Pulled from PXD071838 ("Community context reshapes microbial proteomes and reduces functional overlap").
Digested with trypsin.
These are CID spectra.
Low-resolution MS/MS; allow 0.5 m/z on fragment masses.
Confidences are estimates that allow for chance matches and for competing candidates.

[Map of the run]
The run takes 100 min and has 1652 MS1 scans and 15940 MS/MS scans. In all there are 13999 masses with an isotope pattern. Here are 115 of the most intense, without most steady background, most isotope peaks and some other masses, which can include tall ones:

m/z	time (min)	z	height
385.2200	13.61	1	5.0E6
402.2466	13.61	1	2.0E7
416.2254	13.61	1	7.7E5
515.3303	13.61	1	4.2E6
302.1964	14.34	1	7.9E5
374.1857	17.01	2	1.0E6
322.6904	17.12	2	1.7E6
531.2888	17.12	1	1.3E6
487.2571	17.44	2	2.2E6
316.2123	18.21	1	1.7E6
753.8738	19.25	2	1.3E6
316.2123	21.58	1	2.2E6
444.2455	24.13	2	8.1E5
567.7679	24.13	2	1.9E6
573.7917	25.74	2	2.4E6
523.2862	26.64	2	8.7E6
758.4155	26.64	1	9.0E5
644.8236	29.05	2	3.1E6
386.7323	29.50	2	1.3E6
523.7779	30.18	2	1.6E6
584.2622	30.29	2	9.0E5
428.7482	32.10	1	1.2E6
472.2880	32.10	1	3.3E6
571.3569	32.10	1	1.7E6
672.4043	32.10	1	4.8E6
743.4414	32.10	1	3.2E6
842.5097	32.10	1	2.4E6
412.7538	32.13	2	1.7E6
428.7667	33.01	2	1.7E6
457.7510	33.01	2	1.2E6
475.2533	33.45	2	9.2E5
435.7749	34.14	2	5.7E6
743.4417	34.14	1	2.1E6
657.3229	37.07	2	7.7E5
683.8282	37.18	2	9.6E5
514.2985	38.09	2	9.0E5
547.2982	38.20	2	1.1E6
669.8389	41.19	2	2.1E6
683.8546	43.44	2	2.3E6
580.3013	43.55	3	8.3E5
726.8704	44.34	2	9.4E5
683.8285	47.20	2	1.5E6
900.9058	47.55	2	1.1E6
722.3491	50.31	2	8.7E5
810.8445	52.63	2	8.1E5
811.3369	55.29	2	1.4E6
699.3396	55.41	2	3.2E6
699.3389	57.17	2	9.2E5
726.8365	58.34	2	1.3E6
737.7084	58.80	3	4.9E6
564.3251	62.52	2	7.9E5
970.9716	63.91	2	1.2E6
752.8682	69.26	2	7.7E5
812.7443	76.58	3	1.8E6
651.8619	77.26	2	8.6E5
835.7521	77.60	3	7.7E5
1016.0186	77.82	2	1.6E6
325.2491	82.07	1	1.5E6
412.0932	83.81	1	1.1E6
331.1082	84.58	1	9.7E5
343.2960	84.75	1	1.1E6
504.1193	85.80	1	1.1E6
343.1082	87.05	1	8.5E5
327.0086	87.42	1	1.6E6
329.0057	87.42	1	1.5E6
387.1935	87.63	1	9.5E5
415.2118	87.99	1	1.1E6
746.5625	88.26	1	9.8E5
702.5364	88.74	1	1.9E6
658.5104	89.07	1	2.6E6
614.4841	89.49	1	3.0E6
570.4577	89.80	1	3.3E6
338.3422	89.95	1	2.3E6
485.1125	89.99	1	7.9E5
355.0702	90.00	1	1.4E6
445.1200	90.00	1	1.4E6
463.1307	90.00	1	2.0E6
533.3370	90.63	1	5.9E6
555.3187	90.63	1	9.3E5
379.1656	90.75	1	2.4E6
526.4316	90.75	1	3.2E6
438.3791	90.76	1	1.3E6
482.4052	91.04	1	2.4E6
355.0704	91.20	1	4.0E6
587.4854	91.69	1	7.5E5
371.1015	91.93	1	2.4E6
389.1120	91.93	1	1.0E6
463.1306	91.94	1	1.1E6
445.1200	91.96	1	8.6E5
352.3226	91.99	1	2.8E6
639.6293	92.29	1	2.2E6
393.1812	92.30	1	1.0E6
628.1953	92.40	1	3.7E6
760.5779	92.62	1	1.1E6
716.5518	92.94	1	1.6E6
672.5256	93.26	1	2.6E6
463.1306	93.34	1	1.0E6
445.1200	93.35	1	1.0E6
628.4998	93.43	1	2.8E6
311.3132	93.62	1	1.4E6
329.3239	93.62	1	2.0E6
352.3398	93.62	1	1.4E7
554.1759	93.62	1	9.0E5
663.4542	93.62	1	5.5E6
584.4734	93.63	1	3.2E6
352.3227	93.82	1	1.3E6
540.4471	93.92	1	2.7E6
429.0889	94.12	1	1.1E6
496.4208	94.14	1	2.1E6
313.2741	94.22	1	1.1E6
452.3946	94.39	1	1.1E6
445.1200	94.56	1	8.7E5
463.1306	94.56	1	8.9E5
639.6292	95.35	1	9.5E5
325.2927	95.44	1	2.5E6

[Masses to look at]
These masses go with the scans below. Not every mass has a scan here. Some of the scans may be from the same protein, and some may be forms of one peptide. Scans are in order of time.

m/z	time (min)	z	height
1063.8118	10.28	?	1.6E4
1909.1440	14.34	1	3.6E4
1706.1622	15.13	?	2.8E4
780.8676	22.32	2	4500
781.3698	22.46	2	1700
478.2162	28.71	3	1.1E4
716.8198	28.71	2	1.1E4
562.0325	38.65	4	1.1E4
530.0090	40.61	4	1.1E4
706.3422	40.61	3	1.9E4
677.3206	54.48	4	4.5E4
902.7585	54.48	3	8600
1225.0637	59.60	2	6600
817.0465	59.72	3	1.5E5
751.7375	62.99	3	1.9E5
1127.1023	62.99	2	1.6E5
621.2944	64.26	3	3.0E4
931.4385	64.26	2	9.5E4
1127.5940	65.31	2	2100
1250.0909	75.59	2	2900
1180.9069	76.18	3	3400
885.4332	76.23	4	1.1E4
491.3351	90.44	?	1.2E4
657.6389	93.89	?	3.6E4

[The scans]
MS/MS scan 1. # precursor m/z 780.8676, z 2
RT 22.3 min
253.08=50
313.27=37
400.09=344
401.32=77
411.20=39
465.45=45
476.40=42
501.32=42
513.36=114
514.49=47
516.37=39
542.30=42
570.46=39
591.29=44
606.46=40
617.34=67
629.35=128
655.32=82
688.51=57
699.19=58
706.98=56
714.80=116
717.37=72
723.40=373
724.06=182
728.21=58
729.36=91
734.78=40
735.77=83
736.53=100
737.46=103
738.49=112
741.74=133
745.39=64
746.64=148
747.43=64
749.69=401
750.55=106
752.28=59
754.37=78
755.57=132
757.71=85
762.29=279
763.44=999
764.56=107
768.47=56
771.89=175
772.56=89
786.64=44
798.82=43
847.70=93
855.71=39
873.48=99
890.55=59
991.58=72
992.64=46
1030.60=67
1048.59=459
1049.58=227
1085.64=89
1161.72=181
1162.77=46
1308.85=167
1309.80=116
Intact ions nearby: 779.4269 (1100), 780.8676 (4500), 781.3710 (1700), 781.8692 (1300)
Candidates, best first:
#1 DHFIGTDSPDNSKK	0.99
Peaks accounted for: 476.40: y_4; 688.51: y_6; 890.55: y_8; 991.58: y_9; 1048.59: y_10; 1161.72: y_11; 1308.85: y_12; 723.40: y_13(2+); 253.08: b_2; 400.09: b_3; 513.36: b_4; 570.46: b_5; 873.48: b_8; 1085.64: b_10; 1030.60: y_10-18; 768.47: b_7-18; 542.30: a_5; 771.89: parent-18(2+); 514.49: b_4 M+1; 992.64: y_9 M+1; 1049.58: y_10 M+1; 1162.77: y_11 M+1; 1309.80: y_12 M+1

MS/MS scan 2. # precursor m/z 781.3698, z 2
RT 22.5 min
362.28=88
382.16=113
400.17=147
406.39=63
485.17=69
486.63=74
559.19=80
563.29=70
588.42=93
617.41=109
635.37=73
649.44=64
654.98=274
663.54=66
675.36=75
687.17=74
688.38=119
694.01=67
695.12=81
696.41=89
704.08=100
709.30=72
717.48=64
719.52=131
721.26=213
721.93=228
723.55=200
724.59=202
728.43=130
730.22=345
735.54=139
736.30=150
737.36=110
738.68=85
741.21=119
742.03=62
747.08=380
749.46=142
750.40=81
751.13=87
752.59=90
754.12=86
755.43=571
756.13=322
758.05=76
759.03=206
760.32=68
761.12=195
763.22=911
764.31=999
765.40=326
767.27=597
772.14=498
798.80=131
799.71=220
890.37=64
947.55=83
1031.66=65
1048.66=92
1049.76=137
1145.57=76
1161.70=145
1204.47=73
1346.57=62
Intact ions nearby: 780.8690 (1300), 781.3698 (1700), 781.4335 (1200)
Candidates, best first:
#1 DHFIGTDSPDNSKK picked at isotope +1	0.85
Peaks accounted for: 362.28: y_3; 688.38: y_6; 890.37: y_8; 1048.66: y_10; 1161.70: y_11; 654.98: y_12(2+); 723.55: y_13(2+); 400.17: b_3; 1031.66: y_10-17; 382.16: b_3-18; 485.17: a_4; 772.14: parent-18(2+)

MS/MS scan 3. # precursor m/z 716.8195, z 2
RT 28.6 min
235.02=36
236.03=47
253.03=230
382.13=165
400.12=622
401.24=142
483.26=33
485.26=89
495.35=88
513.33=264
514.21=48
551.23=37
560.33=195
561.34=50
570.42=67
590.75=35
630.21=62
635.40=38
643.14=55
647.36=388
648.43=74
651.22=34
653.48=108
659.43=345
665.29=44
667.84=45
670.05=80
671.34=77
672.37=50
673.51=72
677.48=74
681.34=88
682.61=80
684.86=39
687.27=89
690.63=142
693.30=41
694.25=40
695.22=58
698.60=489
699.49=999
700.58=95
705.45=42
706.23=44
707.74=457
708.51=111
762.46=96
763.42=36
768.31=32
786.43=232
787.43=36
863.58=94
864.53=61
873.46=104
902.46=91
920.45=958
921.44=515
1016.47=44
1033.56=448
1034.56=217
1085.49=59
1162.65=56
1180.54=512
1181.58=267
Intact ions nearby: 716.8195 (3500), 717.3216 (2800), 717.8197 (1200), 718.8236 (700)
Compared with scan 1, this peptide measures about 128.10 Da lighter. Shared peaks include that scan's b_2, b_3, b_4, b_5, b_8 and b_10. Moved by the same mass: scan 1's y_6 to 560.33 (y_5 here), y_8 to 762.46 (y_7 here), y_9 to 863.58 (y_8 here), y_10 to 920.45 (y_9 here), y_11 to 1033.56 (y_10 here).
Candidates, best first:
#1 DHFIGTDSPDNSK	0.99
Peaks accounted for: 560.33: y_5; 647.36: y_6; 762.46: y_7; 863.58: y_8; 920.45: y_9; 1033.56: y_10; 1180.54: y_11; 659.43: y_12(2+); 253.03: b_2; 400.12: b_3; 513.33: b_4; 570.42: b_5; 671.34: b_6; 786.43: b_7; 873.46: b_8; 1085.49: b_10; 902.46: y_9-18; 1016.47: y_10-17; 1162.65: y_11-18; 382.13: b_3-18; 495.35: b_4-18; 653.48: b_6-18; 768.31: b_7-18; 485.26: a_4; 707.74: parent-18(2+); 401.24: b_3 M+1; 514.21: b_4 M+1; 561.34: y_5 M+1; 648.43: y_6 M+1; 763.42: y_7 M+1; 787.43: b_7 M+1; 864.53: y_8 M+1; 921.44: y_9 M+1; 1034.56: y_10 M+1

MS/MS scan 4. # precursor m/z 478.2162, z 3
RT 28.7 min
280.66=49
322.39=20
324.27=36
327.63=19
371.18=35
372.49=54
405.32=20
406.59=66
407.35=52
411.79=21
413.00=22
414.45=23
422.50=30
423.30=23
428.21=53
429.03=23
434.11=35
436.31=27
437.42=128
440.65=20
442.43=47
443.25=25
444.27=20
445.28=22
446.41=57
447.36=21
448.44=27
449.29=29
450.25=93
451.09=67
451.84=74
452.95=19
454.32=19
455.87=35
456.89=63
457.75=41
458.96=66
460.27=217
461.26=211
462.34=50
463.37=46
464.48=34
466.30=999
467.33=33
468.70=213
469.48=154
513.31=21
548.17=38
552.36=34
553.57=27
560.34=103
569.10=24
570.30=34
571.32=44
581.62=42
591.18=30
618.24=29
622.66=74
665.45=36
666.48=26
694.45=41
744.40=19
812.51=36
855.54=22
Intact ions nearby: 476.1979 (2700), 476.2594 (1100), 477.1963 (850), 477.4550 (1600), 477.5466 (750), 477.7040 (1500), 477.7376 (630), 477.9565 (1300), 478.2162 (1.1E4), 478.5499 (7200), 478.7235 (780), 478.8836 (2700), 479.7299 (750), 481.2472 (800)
The same neutral mass as scan 3, in a different charge state and at about the same time. Recurring here: that scan's b_4, b_5 and y_5.
Candidates, best first:
#1 DHFIGTDSPDNSK	0.98
Peaks accounted for: 560.34: y_5; 513.31: b_4; 570.30: b_5; 437.42: b_8(2+)

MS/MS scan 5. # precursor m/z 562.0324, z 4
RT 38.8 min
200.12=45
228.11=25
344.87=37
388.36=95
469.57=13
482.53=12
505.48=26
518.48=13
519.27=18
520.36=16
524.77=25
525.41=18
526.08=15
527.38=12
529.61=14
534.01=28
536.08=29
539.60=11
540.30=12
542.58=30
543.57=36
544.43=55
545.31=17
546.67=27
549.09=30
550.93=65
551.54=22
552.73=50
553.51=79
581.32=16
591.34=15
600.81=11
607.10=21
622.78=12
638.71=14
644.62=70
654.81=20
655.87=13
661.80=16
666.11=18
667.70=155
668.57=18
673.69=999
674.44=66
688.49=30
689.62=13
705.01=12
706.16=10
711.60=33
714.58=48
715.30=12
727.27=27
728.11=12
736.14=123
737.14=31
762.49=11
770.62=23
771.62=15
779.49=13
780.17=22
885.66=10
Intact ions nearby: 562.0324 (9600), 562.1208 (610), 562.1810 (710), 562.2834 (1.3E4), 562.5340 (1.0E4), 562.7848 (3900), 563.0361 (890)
Candidates, best first:
#1 NISIEKDHFIGTDSPDNSKK	0.99
Peaks accounted for: 688.49: y_6; 388.36: y_7(2+); 524.77: y_10(2+); 654.81: y_12(2+); 673.69: y_18(3+); 228.11: b_2; 736.14: b_13(2+); 200.12: a_2; 667.70: y_18-18(3+) or y_18-17(3+); 689.62: y_6 M+1

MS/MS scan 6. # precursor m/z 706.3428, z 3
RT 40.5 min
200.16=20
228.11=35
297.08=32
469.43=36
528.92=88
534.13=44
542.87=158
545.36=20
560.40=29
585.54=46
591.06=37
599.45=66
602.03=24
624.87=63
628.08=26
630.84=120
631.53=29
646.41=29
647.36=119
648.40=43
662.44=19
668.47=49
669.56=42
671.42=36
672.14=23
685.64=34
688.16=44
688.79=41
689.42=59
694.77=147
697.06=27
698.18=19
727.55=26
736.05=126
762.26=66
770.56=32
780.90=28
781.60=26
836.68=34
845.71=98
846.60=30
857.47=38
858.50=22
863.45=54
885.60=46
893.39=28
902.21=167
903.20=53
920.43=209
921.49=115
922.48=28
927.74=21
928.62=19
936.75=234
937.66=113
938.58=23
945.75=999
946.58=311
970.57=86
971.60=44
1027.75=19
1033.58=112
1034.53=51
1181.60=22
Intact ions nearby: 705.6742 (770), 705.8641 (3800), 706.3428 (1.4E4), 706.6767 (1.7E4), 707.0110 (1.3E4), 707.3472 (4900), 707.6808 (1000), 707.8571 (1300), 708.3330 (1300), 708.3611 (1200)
Compared with scan 5, the neutral mass is about 128.09 Da lighter. The peaks in common include scan 5's b_2 and b_13(2+). Shifted by that mass, divided by the ion's charge: scan 5's y_6 to 560.40 (y_5 here), y_18(3+) to 630.84 (y_17(3+) here).
Candidates, best first:
#1 NISIEKDHFIGTDSPDNSK	0.99
Peaks accounted for: 560.40: y_5; 647.36: y_6; 863.45: y_8; 920.43: y_9; 1033.58: y_10; 780.90: y_14(2+); 845.71: y_15(2+); 902.21: y_16(2+); 945.75: y_17(2+); 630.84: y_17(3+); 228.11: b_2; 469.43: b_8(2+); 542.87: b_9(2+); 599.45: b_10(2+); 628.08: b_11(2+); 736.05: b_13(2+); 885.60: b_16(2+); 936.75: y_17-18(2+); 200.16: a_2; 648.40: y_6 M+1; 921.49: y_9 M+1; 1034.53: y_10 M+1

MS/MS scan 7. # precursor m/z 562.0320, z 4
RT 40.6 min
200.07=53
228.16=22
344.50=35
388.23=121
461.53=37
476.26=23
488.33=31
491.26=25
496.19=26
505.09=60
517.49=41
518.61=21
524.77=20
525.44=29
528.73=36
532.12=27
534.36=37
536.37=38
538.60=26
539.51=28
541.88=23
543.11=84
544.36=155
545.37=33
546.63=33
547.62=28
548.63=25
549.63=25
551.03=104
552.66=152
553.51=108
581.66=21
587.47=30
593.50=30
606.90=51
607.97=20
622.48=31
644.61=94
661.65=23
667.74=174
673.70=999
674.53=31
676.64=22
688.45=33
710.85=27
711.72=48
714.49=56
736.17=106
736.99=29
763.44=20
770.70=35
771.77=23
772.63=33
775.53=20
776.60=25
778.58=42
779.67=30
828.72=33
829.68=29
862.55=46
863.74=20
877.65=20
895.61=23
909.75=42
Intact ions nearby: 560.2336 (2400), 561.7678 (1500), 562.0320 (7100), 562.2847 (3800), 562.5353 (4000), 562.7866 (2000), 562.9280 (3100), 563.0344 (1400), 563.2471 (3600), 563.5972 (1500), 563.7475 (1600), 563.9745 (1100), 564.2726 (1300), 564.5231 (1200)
Same precursor as scan 5, but 2 min later. The peaks in common include that scan's b_2, b_13(2+), y_6, y_10(2+) and y_18(3+).
Candidates, best first:
#1 NISIEKDHFIGTDSPDNSKK	0.99
Peaks accounted for: 476.26: y_4; 688.45: y_6; 775.53: y_7; 524.77: y_10(2+); 644.61: y_17(3+); 673.70: y_18(3+); 228.16: b_2; 543.11: b_9(2+); 736.17: b_13(2+); 552.66: b_15(3+); 388.23: y_7(2+) or y_11(3+)

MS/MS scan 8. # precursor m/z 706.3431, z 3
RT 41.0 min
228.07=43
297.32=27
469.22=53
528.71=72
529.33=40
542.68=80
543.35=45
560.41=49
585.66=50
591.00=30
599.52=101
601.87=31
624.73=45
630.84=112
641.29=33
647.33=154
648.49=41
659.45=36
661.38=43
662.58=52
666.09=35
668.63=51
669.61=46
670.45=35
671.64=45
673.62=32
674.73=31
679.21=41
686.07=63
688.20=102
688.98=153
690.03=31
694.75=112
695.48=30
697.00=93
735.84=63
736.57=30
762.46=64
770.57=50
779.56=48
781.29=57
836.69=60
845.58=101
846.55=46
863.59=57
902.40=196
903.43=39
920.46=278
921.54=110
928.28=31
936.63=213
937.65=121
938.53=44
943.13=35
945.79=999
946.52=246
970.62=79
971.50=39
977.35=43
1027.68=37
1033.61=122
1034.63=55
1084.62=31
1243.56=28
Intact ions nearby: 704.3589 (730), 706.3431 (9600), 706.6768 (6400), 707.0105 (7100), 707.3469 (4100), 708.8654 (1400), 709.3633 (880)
The same precursor as scan 6 and at about the same time. Shared peaks include scan 6's y_5, y_6, y_8, y_9, y_10, y_15(2+), y_17(2+) and y_17(3+).
Candidates, best first:
#1 NISIEKDHFIGTDSPDNSK	0.99
Peaks accounted for: 560.41: y_5; 647.33: y_6; 762.46: y_7; 863.59: y_8; 920.46: y_9; 1033.61: y_10; 659.45: y_12(2+); 845.58: y_15(2+); 945.79: y_17(2+); 630.84: y_17(3+); 1084.62: b_9; 599.52: b_10(2+); 779.56: b_14(2+); 936.63: y_17-18(2+); 297.32: b_3-18; 902.40: y_16(2+) or y_9-18; 648.49: y_6 M+1; 921.54: y_9 M+1; 1034.63: y_10 M+1

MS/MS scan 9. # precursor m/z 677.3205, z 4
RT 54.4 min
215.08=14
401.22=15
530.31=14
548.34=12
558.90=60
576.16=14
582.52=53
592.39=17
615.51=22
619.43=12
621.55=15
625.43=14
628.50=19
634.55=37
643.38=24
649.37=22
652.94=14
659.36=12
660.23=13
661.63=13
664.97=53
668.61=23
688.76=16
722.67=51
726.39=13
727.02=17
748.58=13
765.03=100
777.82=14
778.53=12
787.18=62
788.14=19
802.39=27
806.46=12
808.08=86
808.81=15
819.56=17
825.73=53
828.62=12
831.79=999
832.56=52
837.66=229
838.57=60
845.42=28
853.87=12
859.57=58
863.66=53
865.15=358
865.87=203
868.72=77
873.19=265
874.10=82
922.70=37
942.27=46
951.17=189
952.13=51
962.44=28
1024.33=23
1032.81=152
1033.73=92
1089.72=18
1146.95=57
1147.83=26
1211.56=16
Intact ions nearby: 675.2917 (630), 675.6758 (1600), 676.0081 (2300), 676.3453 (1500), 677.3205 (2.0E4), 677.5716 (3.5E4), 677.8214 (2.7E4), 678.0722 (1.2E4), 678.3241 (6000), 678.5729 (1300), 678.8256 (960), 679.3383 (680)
Candidates, best first:
#1 ITAEDIYGVATEDSYSKEDASGKEK	0.99
Peaks accounted for: 664.97: y_12(2+); 722.67: y_13(2+); 787.18: y_14(2+); 837.66: y_15(2+); 873.19: y_16(2+); 582.52: y_16(3+); 951.17: y_18(2+); 634.55: y_18(3+); 1032.81: y_19(2+); 1146.95: y_21(2+); 765.03: y_21(3+); 808.08: y_22(3+); 831.79: y_23(3+); 865.15: y_24(3+); 643.38: b_6; 942.27: y_18-18(2+)

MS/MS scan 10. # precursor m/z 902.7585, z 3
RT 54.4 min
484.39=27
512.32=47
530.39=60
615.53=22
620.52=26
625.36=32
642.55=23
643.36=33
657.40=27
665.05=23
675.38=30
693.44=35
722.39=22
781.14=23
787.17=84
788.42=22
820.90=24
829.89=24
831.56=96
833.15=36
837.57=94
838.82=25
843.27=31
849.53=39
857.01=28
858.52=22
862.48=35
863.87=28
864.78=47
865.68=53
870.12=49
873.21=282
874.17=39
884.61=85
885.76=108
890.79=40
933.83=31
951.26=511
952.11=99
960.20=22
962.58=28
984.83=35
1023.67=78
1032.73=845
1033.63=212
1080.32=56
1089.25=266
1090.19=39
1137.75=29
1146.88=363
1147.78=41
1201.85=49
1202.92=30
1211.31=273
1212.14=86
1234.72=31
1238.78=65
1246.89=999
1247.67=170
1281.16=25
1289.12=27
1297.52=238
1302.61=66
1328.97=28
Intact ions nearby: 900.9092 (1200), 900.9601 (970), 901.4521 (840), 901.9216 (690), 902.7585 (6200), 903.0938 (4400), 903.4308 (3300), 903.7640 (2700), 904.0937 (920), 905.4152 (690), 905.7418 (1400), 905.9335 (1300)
Same neutral mass as scan 9, at another charge and at about the same time. The peaks in common include that scan's y_13(2+), y_14(2+), y_15(2+), y_16(2+), y_18(2+), y_19(2+), y_21(2+) and y_23(3+).
Candidates, best first:
#1 ITAEDIYGVATEDSYSKEDASGKEK	0.99
Peaks accounted for: 665.05: y_12(2+); 722.39: y_13(2+); 787.17: y_14(2+); 837.57: y_15(2+); 873.21: y_16(2+); 951.26: y_18(2+); 1032.73: y_19(2+); 1089.25: y_20(2+); 1146.88: y_21(2+); 1211.31: y_22(2+); 1246.89: y_23(2+); 831.56: y_23(3+); 1297.52: y_24(2+); 643.36: b_6; 962.58: b_9; 512.32: b_5-18; 625.36: b_6-18; 788.42: b_7-18

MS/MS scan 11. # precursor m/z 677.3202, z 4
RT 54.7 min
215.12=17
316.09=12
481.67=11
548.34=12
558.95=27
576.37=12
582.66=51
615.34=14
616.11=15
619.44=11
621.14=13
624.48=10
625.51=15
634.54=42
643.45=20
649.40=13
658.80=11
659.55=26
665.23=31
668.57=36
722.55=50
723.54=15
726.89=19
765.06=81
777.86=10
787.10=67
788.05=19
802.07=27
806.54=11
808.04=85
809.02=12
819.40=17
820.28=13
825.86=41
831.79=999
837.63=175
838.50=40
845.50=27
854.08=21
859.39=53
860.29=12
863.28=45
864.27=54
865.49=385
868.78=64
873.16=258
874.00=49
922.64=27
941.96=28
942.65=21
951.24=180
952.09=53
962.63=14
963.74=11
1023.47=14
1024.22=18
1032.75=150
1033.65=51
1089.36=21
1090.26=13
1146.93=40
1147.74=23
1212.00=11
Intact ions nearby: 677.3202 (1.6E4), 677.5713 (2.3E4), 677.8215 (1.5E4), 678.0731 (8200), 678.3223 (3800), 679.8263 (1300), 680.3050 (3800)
Same precursor as scan 9 and at about the same time. Recurring here: that scan's y_15(2+), y_16(2+), y_18(2+), y_19(2+), y_21(3+), y_22(3+), y_23(3+) and y_24(3+).
Candidates, best first:
#1 ITAEDIYGVATEDSYSKEDASGKEK	0.99
Peaks accounted for: 722.55: y_13(2+); 787.10: y_14(2+); 837.63: y_15(2+); 873.16: y_16(2+); 951.24: y_18(2+); 1032.75: y_19(2+); 765.06: y_21(3+); 808.04: y_22(3+); 831.79: y_23(3+); 865.49: y_24(3+); 941.96: y_18-18(2+)

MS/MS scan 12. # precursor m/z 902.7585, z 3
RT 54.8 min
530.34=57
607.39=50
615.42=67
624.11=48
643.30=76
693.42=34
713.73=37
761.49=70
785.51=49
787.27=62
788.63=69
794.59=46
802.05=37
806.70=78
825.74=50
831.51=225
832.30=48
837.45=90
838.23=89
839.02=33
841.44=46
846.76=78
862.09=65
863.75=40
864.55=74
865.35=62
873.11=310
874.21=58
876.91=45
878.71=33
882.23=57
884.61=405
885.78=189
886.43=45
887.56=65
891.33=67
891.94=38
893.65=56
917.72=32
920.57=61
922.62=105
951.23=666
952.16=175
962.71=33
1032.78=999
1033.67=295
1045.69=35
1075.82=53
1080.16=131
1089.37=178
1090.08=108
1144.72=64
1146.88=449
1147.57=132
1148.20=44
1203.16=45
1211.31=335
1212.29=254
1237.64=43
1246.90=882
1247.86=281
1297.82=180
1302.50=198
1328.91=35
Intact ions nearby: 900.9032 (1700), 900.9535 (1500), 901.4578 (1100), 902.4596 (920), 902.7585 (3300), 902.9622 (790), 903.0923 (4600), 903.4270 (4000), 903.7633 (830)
The same precursor as scan 10 and at about the same time. The peaks in common include scan 10's y_16(2+), y_18(2+), y_19(2+), y_20(2+), y_21(2+), y_22(2+), y_23(2+) and y_23(3+).
Candidates, best first:
#1 ITAEDIYGVATEDSYSKEDASGKEK	0.99
Peaks accounted for: 1328.91: y_12; 837.45: y_15(2+); 873.11: y_16(2+); 951.23: y_18(2+); 1032.78: y_19(2+); 1089.37: y_20(2+); 1146.88: y_21(2+); 1211.31: y_22(2+); 1246.90: y_23(2+); 831.51: y_23(3+); 643.30: b_6; 962.71: b_9; 922.62: y_17(2+) or b_17(2+); 1080.16: b_20(2+) or y_20-18(2+)

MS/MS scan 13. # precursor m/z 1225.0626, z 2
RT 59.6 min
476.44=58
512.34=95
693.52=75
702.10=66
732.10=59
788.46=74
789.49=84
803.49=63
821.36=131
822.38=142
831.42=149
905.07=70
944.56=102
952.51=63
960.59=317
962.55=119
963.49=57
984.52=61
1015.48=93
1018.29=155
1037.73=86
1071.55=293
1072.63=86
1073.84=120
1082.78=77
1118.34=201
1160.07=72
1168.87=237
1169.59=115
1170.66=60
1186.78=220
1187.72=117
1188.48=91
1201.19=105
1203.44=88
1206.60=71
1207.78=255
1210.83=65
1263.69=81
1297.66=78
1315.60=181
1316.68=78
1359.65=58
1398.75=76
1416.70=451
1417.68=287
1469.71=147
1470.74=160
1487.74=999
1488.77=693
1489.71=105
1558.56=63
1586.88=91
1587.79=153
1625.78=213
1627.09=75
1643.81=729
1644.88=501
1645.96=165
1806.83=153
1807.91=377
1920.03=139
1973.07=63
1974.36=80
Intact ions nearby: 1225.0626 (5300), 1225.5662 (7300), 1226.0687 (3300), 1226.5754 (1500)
Against scan 10, the neutral mass is about 257.14 Da lighter. Shared peaks include scan 10's b_9. Moved by the same mass, divided by the ion's charge: that scan's y_18(2+) to 822.38 (y_16(2+) here), y_20(2+) to 960.59 (y_18(2+) here), y_21(2+) to 1018.29 (y_19(2+) here), y_22(2+) to 1082.78 (y_20(2+) here), y_23(2+) to 1118.34 (y_21(2+) here).
Candidates, best first:
#1 ITAEDIYGVATEDSYSKEDASGK	0.99
Peaks accounted for: 821.36: y_8; 984.52: y_9; 1071.55: y_10; 1186.78: y_11; 1315.60: y_12; 1416.70: y_13; 1487.74: y_14; 1586.88: y_15; 1643.81: y_16; 822.38: y_16(2+); 1806.83: y_17; 1920.03: y_18; 960.59: y_18(2+); 1018.29: y_19(2+); 1082.78: y_20(2+); 1118.34: y_21(2+); 1168.87: y_22(2+); 962.55: b_9; 1263.69: b_12; 1973.07: b_18; 803.49: y_8-18; 1169.59: y_11-17; 1297.66: y_12-18; 1398.75: y_13-18; 1469.71: y_14-18; 1470.74: y_14-17; 1625.78: y_16-18; 512.34: b_5-18; 788.46: b_7-18; 944.56: b_9-18; 1015.48: b_10-18; 963.49: b_9 M+1; 1072.63: y_10 M+1; 1170.66: y_11-17 M+1; 1187.72: y_11 M+1; 1316.68: y_12 M+1; 1417.68: y_13 M+1; 1488.77: y_14 M+1; 1644.88: y_16 M+1

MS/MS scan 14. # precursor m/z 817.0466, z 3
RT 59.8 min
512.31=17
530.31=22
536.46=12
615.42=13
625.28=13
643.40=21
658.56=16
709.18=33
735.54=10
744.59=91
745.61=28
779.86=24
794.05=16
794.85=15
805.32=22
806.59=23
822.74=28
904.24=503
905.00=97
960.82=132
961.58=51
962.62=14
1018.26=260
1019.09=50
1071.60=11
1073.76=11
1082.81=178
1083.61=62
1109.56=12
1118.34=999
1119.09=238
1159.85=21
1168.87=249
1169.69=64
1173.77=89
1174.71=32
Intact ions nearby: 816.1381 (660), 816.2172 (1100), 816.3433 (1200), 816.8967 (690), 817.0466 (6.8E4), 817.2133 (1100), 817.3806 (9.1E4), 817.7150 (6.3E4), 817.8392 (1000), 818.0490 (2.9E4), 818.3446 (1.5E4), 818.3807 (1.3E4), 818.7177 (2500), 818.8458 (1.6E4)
The same neutral mass as scan 13, at another charge and at about the same time. Recurring here: that scan's y_16(2+), y_18(2+), y_19(2+), y_20(2+), y_21(2+) and y_22(2+).
Candidates, best first:
#1 ITAEDIYGVATEDSYSKEDASGK	0.99
Peaks accounted for: 709.18: y_13(2+); 744.59: y_14(2+); 822.74: y_16(2+); 904.24: y_17(2+); 960.82: y_18(2+); 1018.26: y_19(2+); 1082.81: y_20(2+); 1118.34: y_21(2+); 1168.87: y_22(2+); 530.31: b_5; 643.40: b_6; 806.59: b_7

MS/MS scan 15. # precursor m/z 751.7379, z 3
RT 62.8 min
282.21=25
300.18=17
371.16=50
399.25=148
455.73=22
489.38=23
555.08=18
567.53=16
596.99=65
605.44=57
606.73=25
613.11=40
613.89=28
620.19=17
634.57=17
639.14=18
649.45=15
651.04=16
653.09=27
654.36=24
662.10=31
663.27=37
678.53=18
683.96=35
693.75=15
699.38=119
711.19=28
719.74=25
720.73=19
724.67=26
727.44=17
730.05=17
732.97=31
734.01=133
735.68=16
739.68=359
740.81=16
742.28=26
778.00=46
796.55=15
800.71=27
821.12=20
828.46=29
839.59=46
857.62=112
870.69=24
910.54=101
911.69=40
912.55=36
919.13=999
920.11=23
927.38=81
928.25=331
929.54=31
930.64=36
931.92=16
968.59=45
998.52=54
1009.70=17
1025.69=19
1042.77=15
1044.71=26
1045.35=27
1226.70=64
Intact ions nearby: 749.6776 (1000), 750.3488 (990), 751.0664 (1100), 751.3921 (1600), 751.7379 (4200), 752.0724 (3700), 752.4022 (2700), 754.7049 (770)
Candidates, best first:
#1 VSLVPVDESGNEVAGTPIAGTIK	0.90
Peaks accounted for: 489.38: y_5; 800.71: y_8; 857.62: y_9; 928.25: y_19(2+); 399.25: b_4; 1226.70: b_12; 778.00: b_16(2+); 910.54: y_10-18; 282.21: b_3-18; 911.69: y_10-18 M+1

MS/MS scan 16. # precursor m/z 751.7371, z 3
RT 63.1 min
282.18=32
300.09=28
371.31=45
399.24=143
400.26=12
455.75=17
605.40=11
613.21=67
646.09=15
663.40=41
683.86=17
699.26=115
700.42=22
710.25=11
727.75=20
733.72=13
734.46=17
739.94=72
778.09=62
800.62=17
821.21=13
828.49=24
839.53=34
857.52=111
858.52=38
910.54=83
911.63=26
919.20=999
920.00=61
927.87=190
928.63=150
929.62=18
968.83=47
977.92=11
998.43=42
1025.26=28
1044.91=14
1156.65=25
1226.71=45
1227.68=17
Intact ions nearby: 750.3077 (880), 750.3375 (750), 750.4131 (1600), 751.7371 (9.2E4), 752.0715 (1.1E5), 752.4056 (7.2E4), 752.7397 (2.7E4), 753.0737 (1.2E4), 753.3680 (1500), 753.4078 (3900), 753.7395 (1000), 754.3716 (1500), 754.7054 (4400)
The same precursor as scan 15 and at about the same time. Recurring here: that scan's b_4, b_12, b_16(2+), y_9 and y_19(2+).
Candidates, best first:
#1 VSLVPVDESGNEVAGTPIAGTIK	0.90
Peaks accounted for: 857.52: y_9; 1156.65: y_12; 927.87: y_19(2+); 300.09: b_3; 399.24: b_4; 1226.71: b_12; 663.40: b_13(2+); 778.09: b_16(2+); 910.54: y_10-18; 1025.26: y_21-18(2+); 282.18: b_3-18; 371.31: a_4; 400.26: b_4 M+1; 858.52: y_9 M+1; 911.63: y_10-18 M+1; 1227.68: b_12 M+1

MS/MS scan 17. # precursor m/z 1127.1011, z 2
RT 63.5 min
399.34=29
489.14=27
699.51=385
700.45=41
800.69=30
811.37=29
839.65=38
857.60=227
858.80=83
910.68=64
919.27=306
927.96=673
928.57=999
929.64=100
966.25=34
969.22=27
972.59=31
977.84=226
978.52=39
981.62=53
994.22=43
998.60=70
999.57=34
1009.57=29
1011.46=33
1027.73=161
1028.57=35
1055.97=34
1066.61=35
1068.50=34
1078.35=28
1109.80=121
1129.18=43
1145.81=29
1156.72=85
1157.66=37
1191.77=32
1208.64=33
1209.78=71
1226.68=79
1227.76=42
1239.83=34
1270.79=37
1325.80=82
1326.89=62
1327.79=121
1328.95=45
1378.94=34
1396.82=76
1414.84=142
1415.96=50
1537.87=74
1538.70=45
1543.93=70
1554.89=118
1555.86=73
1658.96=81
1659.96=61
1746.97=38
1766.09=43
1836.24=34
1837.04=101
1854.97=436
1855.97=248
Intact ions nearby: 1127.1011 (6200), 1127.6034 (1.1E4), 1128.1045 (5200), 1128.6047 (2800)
The same neutral mass as scan 16, at another charge and at about the same time. Shared peaks include that scan's b_4, b_12, y_9, y_12 and y_19(2+).
Candidates, best first:
#1 VSLVPVDESGNEVAGTPIAGTIK	0.99
Peaks accounted for: 699.51: y_7; 800.69: y_8; 857.60: y_9; 928.57: y_10; 1027.73: y_11; 1156.72: y_12; 1270.79: y_13; 1327.79: y_14; 1414.84: y_15; 1543.93: y_16; 1658.96: y_17; 1854.97: y_19; 927.96: y_19(2+); 977.84: y_20(2+); 399.34: b_4; 1226.68: b_12; 1325.80: b_13; 1554.89: b_16; 910.68: y_10-18; 1837.04: y_19-18; 919.27: y_19-18(2+); 1208.64: b_12-18; 1209.78: b_12-17; 1537.87: b_16-17; 1746.97: b_18-18; 700.45: y_7 M+1; 929.64: y_10 M+1; 1028.57: y_11 M+1; 1157.66: y_12 M+1; 1227.76: b_12 M+1; 1326.89: b_13 M+1; 1328.95: y_14 M+1; 1415.96: y_15 M+1; 1538.70: b_16-17 M+1; 1555.86: b_16 M+1; 1659.96: y_17 M+1; 1855.97: y_19 M+1

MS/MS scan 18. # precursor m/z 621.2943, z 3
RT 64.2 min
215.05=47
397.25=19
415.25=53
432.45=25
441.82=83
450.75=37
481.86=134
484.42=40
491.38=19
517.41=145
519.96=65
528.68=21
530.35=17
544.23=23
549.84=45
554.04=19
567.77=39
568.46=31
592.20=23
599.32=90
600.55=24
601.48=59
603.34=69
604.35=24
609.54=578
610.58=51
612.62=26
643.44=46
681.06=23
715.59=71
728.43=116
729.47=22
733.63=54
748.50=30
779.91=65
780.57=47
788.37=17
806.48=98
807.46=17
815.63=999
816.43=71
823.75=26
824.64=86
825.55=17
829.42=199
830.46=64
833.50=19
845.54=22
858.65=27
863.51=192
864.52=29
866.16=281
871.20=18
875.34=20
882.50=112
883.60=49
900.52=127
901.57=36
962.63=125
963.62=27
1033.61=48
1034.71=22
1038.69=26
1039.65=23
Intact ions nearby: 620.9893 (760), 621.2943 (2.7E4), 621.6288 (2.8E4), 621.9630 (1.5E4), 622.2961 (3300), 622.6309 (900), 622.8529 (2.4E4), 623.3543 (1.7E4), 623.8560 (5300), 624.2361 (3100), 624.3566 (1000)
Relative to scan 13, the neutral mass is about 587.25 Da lighter. Shared peaks include that scan's b_9. Shifted by that mass: that scan's y_10 to 484.42 (y_4 here), y_11 to 599.32 (y_5 here), y_12 to 728.43 (y_6 here), y_13 to 829.42 (y_7 here), y_14 to 900.52 (y_8 here).
Candidates, best first:
#1 ITAEDIYGVATEDSYSK	0.99
Peaks accounted for: 484.42: y_4; 599.32: y_5; 728.43: y_6; 829.42: y_7; 900.52: y_8; 450.75: y_8(2+); 824.64: y_15(2+); 530.35: b_5; 643.44: b_6; 806.48: b_7; 863.51: b_8; 432.45: b_8(2+); 962.63: b_9; 481.86: b_9(2+); 1033.61: b_10; 517.41: b_10(2+); 858.65: b_16(2+); 882.50: y_8-18; 441.82: y_8-18(2+); 866.16: y_16-18(2+); 729.47: y_6 M+1; 807.46: b_7 M+1; 830.46: y_7 M+1; 864.52: b_8 M+1; 883.60: y_8-18 M+1; 901.57: y_8 M+1; 963.62: b_9 M+1; 1034.71: b_10 M+1

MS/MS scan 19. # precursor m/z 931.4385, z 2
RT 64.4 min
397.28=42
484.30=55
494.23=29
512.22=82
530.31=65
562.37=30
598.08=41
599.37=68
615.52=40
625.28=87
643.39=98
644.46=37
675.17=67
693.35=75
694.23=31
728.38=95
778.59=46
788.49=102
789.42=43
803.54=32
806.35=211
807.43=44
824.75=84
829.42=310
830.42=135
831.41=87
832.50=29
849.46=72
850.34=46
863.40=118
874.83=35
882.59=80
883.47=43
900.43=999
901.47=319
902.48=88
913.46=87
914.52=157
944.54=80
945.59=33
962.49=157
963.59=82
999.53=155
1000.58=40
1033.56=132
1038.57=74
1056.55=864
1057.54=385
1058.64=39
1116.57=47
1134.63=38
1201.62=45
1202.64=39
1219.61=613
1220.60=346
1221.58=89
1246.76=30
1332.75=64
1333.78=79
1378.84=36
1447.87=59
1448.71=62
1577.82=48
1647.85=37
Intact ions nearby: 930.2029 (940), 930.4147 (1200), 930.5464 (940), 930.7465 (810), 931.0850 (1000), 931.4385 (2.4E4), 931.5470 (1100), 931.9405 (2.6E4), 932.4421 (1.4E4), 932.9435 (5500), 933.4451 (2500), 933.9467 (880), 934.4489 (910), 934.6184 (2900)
The same neutral mass as scan 18, at another charge and at about the same time. Shared peaks include scan 18's b_9, b_10, y_4, y_5, y_6, y_7, y_8 and y_15(2+).
Candidates, best first:
#1 ITAEDIYGVATEDSYSK	0.99
Peaks accounted for: 484.30: y_4; 599.37: y_5; 728.38: y_6; 829.42: y_7; 900.43: y_8; 999.53: y_9; 1056.55: y_10; 1219.61: y_11; 1332.75: y_12; 1647.85: y_15; 824.75: y_15(2+); 530.31: b_5; 643.39: b_6; 806.35: b_7; 863.40: b_8; 962.49: b_9; 1033.56: b_10; 1134.63: b_11; 1378.84: b_13; 1038.57: y_10-18; 1201.62: y_11-18; 512.22: b_5-18; 625.28: b_6-18; 788.49: b_7-18; 944.54: b_9-18; 1116.57: b_11-18; 1448.71: b_14-17; 615.52: a_6; 778.59: a_7; 644.46: b_6 M+1; 789.42: b_7-18 M+1; 807.43: b_7 M+1; 830.42: y_7 M+1; 901.47: y_8 M+1; 945.59: b_9-18 M+1; 963.59: b_9 M+1; 1000.58: y_9 M+1; 1057.54: y_10 M+1; 1220.60: y_11 M+1

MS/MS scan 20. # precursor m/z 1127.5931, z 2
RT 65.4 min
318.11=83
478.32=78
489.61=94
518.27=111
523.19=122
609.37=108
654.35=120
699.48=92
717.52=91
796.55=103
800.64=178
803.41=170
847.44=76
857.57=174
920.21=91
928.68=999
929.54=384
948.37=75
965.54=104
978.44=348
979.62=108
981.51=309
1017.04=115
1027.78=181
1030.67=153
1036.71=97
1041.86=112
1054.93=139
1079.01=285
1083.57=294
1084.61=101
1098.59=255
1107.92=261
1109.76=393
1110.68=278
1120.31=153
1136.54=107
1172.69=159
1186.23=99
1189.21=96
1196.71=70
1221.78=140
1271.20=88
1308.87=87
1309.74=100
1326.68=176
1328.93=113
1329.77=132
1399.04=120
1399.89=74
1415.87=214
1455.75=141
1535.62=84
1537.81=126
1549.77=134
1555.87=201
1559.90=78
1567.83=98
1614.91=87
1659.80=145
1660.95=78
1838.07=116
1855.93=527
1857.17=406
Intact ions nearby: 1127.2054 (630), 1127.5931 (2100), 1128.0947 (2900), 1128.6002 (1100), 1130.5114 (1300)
Compared with scan 15, the neutral mass is about 0.98 Da heavier. Shared peaks include that scan's y_5, y_8 and y_9.
Candidates, best first:
#1 VSLVPVDESGN[Deamidated]EVAGTPIAGTIK	0.98
Peaks accounted for: 489.61: y_5; 699.48: y_7; 800.64: y_8; 857.57: y_9; 928.68: y_10; 1027.78: y_11; 1328.93: y_14; 1415.87: y_15; 1659.80: y_17; 1855.93: y_19; 978.44: y_20(2+); 1098.59: b_11; 1326.68: b_13; 1555.87: b_16; 1838.07: y_19-18; 478.32: b_5-18; 965.54: b_10-18; 1309.74: b_13-17; 1537.81: b_16-18; 929.54: y_10 M+1; 1660.95: y_17 M+1

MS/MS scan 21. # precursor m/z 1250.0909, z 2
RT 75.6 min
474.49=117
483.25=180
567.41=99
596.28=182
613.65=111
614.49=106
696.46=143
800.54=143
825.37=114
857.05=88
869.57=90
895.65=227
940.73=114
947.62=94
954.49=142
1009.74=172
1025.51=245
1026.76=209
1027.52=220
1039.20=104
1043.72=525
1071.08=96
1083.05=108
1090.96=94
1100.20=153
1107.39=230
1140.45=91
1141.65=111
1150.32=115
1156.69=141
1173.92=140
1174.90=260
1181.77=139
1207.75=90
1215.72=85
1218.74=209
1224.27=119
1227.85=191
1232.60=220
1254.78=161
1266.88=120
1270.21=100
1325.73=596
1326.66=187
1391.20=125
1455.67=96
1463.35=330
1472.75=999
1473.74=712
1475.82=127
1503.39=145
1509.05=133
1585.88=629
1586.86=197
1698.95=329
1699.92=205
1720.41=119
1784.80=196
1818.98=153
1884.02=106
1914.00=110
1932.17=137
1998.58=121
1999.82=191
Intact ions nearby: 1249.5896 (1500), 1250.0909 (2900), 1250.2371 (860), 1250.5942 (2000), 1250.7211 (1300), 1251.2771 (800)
Candidates, best first:
#1 SLVISN[Deamidated]GQIIFANDAEEENDYR picked at isotope +1	0.85
#2 SLVISNGQ[Deamidated]IIFANDAEEENDYR picked at isotope +1	0.05
Fragments explained for the first candidate: 567.41: y_4; 696.46: y_5; 825.37: y_6; 954.49: y_7; 1025.51: y_8; 1254.78: y_10; 1325.73: y_11; 1472.75: y_12; 1585.88: y_13; 1698.95: y_14; 1884.02: y_16; 1043.72: y_18(2+); 1100.20: y_19(2+); 800.54: b_8; 1026.76: b_10; 1173.92: b_11; 1932.17: b_18; 895.65: b_9-18; 1009.74: b_10-17; 1156.69: b_11-17; 1227.85: b_12-17; 1914.00: b_18-18; 1326.66: y_11 M+1; 1473.74: y_12 M+1; 1586.86: y_13 M+1; 1699.92: y_14 M+1

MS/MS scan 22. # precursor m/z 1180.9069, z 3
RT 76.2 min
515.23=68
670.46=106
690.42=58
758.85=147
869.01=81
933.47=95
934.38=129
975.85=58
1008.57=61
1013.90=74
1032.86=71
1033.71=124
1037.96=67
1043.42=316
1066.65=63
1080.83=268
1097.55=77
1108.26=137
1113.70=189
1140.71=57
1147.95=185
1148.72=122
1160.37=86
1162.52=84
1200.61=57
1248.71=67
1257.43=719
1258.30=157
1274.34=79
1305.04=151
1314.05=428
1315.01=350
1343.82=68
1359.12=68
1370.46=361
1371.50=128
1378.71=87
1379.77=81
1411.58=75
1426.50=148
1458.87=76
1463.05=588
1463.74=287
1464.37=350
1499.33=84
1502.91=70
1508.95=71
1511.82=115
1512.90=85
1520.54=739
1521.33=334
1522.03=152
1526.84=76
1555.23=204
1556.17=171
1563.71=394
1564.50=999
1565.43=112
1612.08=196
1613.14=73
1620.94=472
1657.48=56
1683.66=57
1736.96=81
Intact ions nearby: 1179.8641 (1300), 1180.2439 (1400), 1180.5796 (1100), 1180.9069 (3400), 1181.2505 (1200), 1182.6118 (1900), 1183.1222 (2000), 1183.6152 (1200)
Candidates, best first:
#1 SLVISN[Deamidated]GQIIFANDAEEENDYRWDKDNLLR picked at isotope +2	0.45
#2 SLVISNGQIIFAN[Deamidated]DAEEENDYRWDKDNLLR picked at isotope +2	0.30
#3 SLVISNGQIIFANDAEEENDYRWDKDN[Deamidated]LLR picked at isotope +2	0.05
#4 SLVISNGQIIFANDAEEEN[Deamidated]DYRWDKDNLLR picked at isotope +2	0.05
Fragments explained for the first candidate: 515.23: y_4; 1378.71: y_10; 1736.96: y_13; 869.01: y_13(2+); 933.47: y_14(2+); 1033.71: y_16(2+); 1147.95: y_18(2+); 1257.43: y_20(2+); 1314.05: y_21(2+); 1370.46: y_22(2+); 1463.05: y_24(2+); 1520.54: y_25(2+); 1013.90: y_25(3+); 1563.71: y_26(2+); 1113.70: y_28(3+); 1162.52: b_21(2+); 1008.57: b_10-18; 1526.84: b_15-18; 1080.83: y_27(3+) or b_20(2+); 1379.77: y_10 M+1

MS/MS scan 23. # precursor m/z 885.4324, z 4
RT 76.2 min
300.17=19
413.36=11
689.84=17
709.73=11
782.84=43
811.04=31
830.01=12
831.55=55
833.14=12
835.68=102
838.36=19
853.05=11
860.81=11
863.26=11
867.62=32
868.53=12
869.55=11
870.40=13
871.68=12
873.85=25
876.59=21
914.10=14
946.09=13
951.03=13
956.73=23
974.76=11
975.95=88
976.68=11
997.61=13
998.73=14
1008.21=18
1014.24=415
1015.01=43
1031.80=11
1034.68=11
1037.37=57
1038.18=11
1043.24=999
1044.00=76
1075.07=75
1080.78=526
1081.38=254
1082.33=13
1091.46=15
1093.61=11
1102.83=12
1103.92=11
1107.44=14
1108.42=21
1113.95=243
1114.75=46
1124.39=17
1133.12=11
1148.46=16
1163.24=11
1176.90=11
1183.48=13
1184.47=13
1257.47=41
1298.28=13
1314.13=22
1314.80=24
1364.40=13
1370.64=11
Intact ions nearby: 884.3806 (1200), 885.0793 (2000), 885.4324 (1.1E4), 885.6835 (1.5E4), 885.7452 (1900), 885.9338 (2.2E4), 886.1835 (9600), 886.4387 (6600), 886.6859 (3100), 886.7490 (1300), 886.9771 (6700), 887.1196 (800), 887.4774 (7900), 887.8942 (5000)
Candidates, best first:
#1 SLVISNGQIIFANDAEEEN[Deamidated]DYRWDKDNLLR	0.65
#2 SLVISNGQIIFANDAEEENDYRWDKDN[Deamidated]LLR	0.10
#3 SLVISNGQIIFAN[Deamidated]DAEEENDYRWDKDNLLR	0.10
Fragments explained for the first candidate: 1257.47: y_20(2+); 1314.13: y_21(2+); 876.59: y_21(3+); 975.95: y_24(3+); 1043.24: y_26(3+); 1113.95: y_28(3+); 1081.38: b_20(2+); 1014.24: y_25(3+) or b_19-18(2+)

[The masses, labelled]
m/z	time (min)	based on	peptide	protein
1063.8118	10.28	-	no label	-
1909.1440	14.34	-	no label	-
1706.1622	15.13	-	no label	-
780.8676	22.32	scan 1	DHFIGTDSPDNSKK	Ig-like domain (Group 3) (A0A1M6C3D4)
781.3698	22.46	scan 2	DHFIGTDSPDNSKK picked at isotope +1	Ig-like domain (Group 3) (A0A1M6C3D4)
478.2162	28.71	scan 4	DHFIGTDSPDNSK	Ig-like domain (Group 3) (A0A1M6C3D4)
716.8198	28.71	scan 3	DHFIGTDSPDNSK	Ig-like domain (Group 3) (A0A1M6C3D4)
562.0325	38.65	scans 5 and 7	NISIEKDHFIGTDSPDNSKK	Ig-like domain (Group 3) (A0A1M6C3D4)
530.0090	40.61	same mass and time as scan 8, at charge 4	NISIEKDHFIGTDSPDNSK	Ig-like domain (Group 3) (A0A1M6C3D4)
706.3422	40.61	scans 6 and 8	NISIEKDHFIGTDSPDNSK	Ig-like domain (Group 3) (A0A1M6C3D4)
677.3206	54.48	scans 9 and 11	ITAEDIYGVATEDSYSKEDASGKEK	Ig-like domain (Group 3) (A0A1M6C3D4)
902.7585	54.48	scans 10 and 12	ITAEDIYGVATEDSYSKEDASGKEK	Ig-like domain (Group 3) (A0A1M6C3D4)
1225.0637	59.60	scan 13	ITAEDIYGVATEDSYSKEDASGK	Ig-like domain (Group 3) (A0A1M6C3D4)
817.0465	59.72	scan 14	ITAEDIYGVATEDSYSKEDASGK	Ig-like domain (Group 3) (A0A1M6C3D4)
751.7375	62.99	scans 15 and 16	VSLVPVDESGNEVAGTPIAGTIK	Ig-like domain (Group 3) (A0A1M6C3D4)
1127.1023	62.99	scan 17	VSLVPVDESGNEVAGTPIAGTIK	Ig-like domain (Group 3) (A0A1M6C3D4)
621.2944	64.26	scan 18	ITAEDIYGVATEDSYSK	Ig-like domain (Group 3) (A0A1M6C3D4)
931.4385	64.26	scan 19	ITAEDIYGVATEDSYSK	Ig-like domain (Group 3) (A0A1M6C3D4)
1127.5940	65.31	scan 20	VSLVPVDESGN[Deamidated]EVAGTPIAGTIK	Ig-like domain (Group 3) (A0A1M6C3D4)
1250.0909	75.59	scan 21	SLVISN[Deamidated]GQIIFANDAEEENDYR picked at isotope +1	Ig-like domain (Group 3) (A0A1M6C3D4)
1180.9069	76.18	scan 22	SLVISN[Deamidated]GQIIFANDAEEENDYRWDKDNLLR picked at isotope +2 (uncertain)	Ig-like domain (Group 3) (A0A1M6C3D4)
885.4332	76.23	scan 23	SLVISNGQIIFANDAEEEN[Deamidated]DYRWDKDNLLR (site uncertain)	Ig-like domain (Group 3) (A0A1M6C3D4)
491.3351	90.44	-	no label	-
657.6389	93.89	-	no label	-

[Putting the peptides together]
- Scans 1, 2, 3, 4, 5, 6, 7, 8, 9, 10, 11, 12, 13, 14, 15, 16, 17, 18, 19, 20, 21, 22 and 23: 10 peptides of Ig-like domain (Group 3) (SAMN02745229_03264, A0A1M6C3D4, Butyrivibrio fibrisolvens). These scans cover residues 149-178, 255-279, 286-305 and 358-380 of its 1418 residues.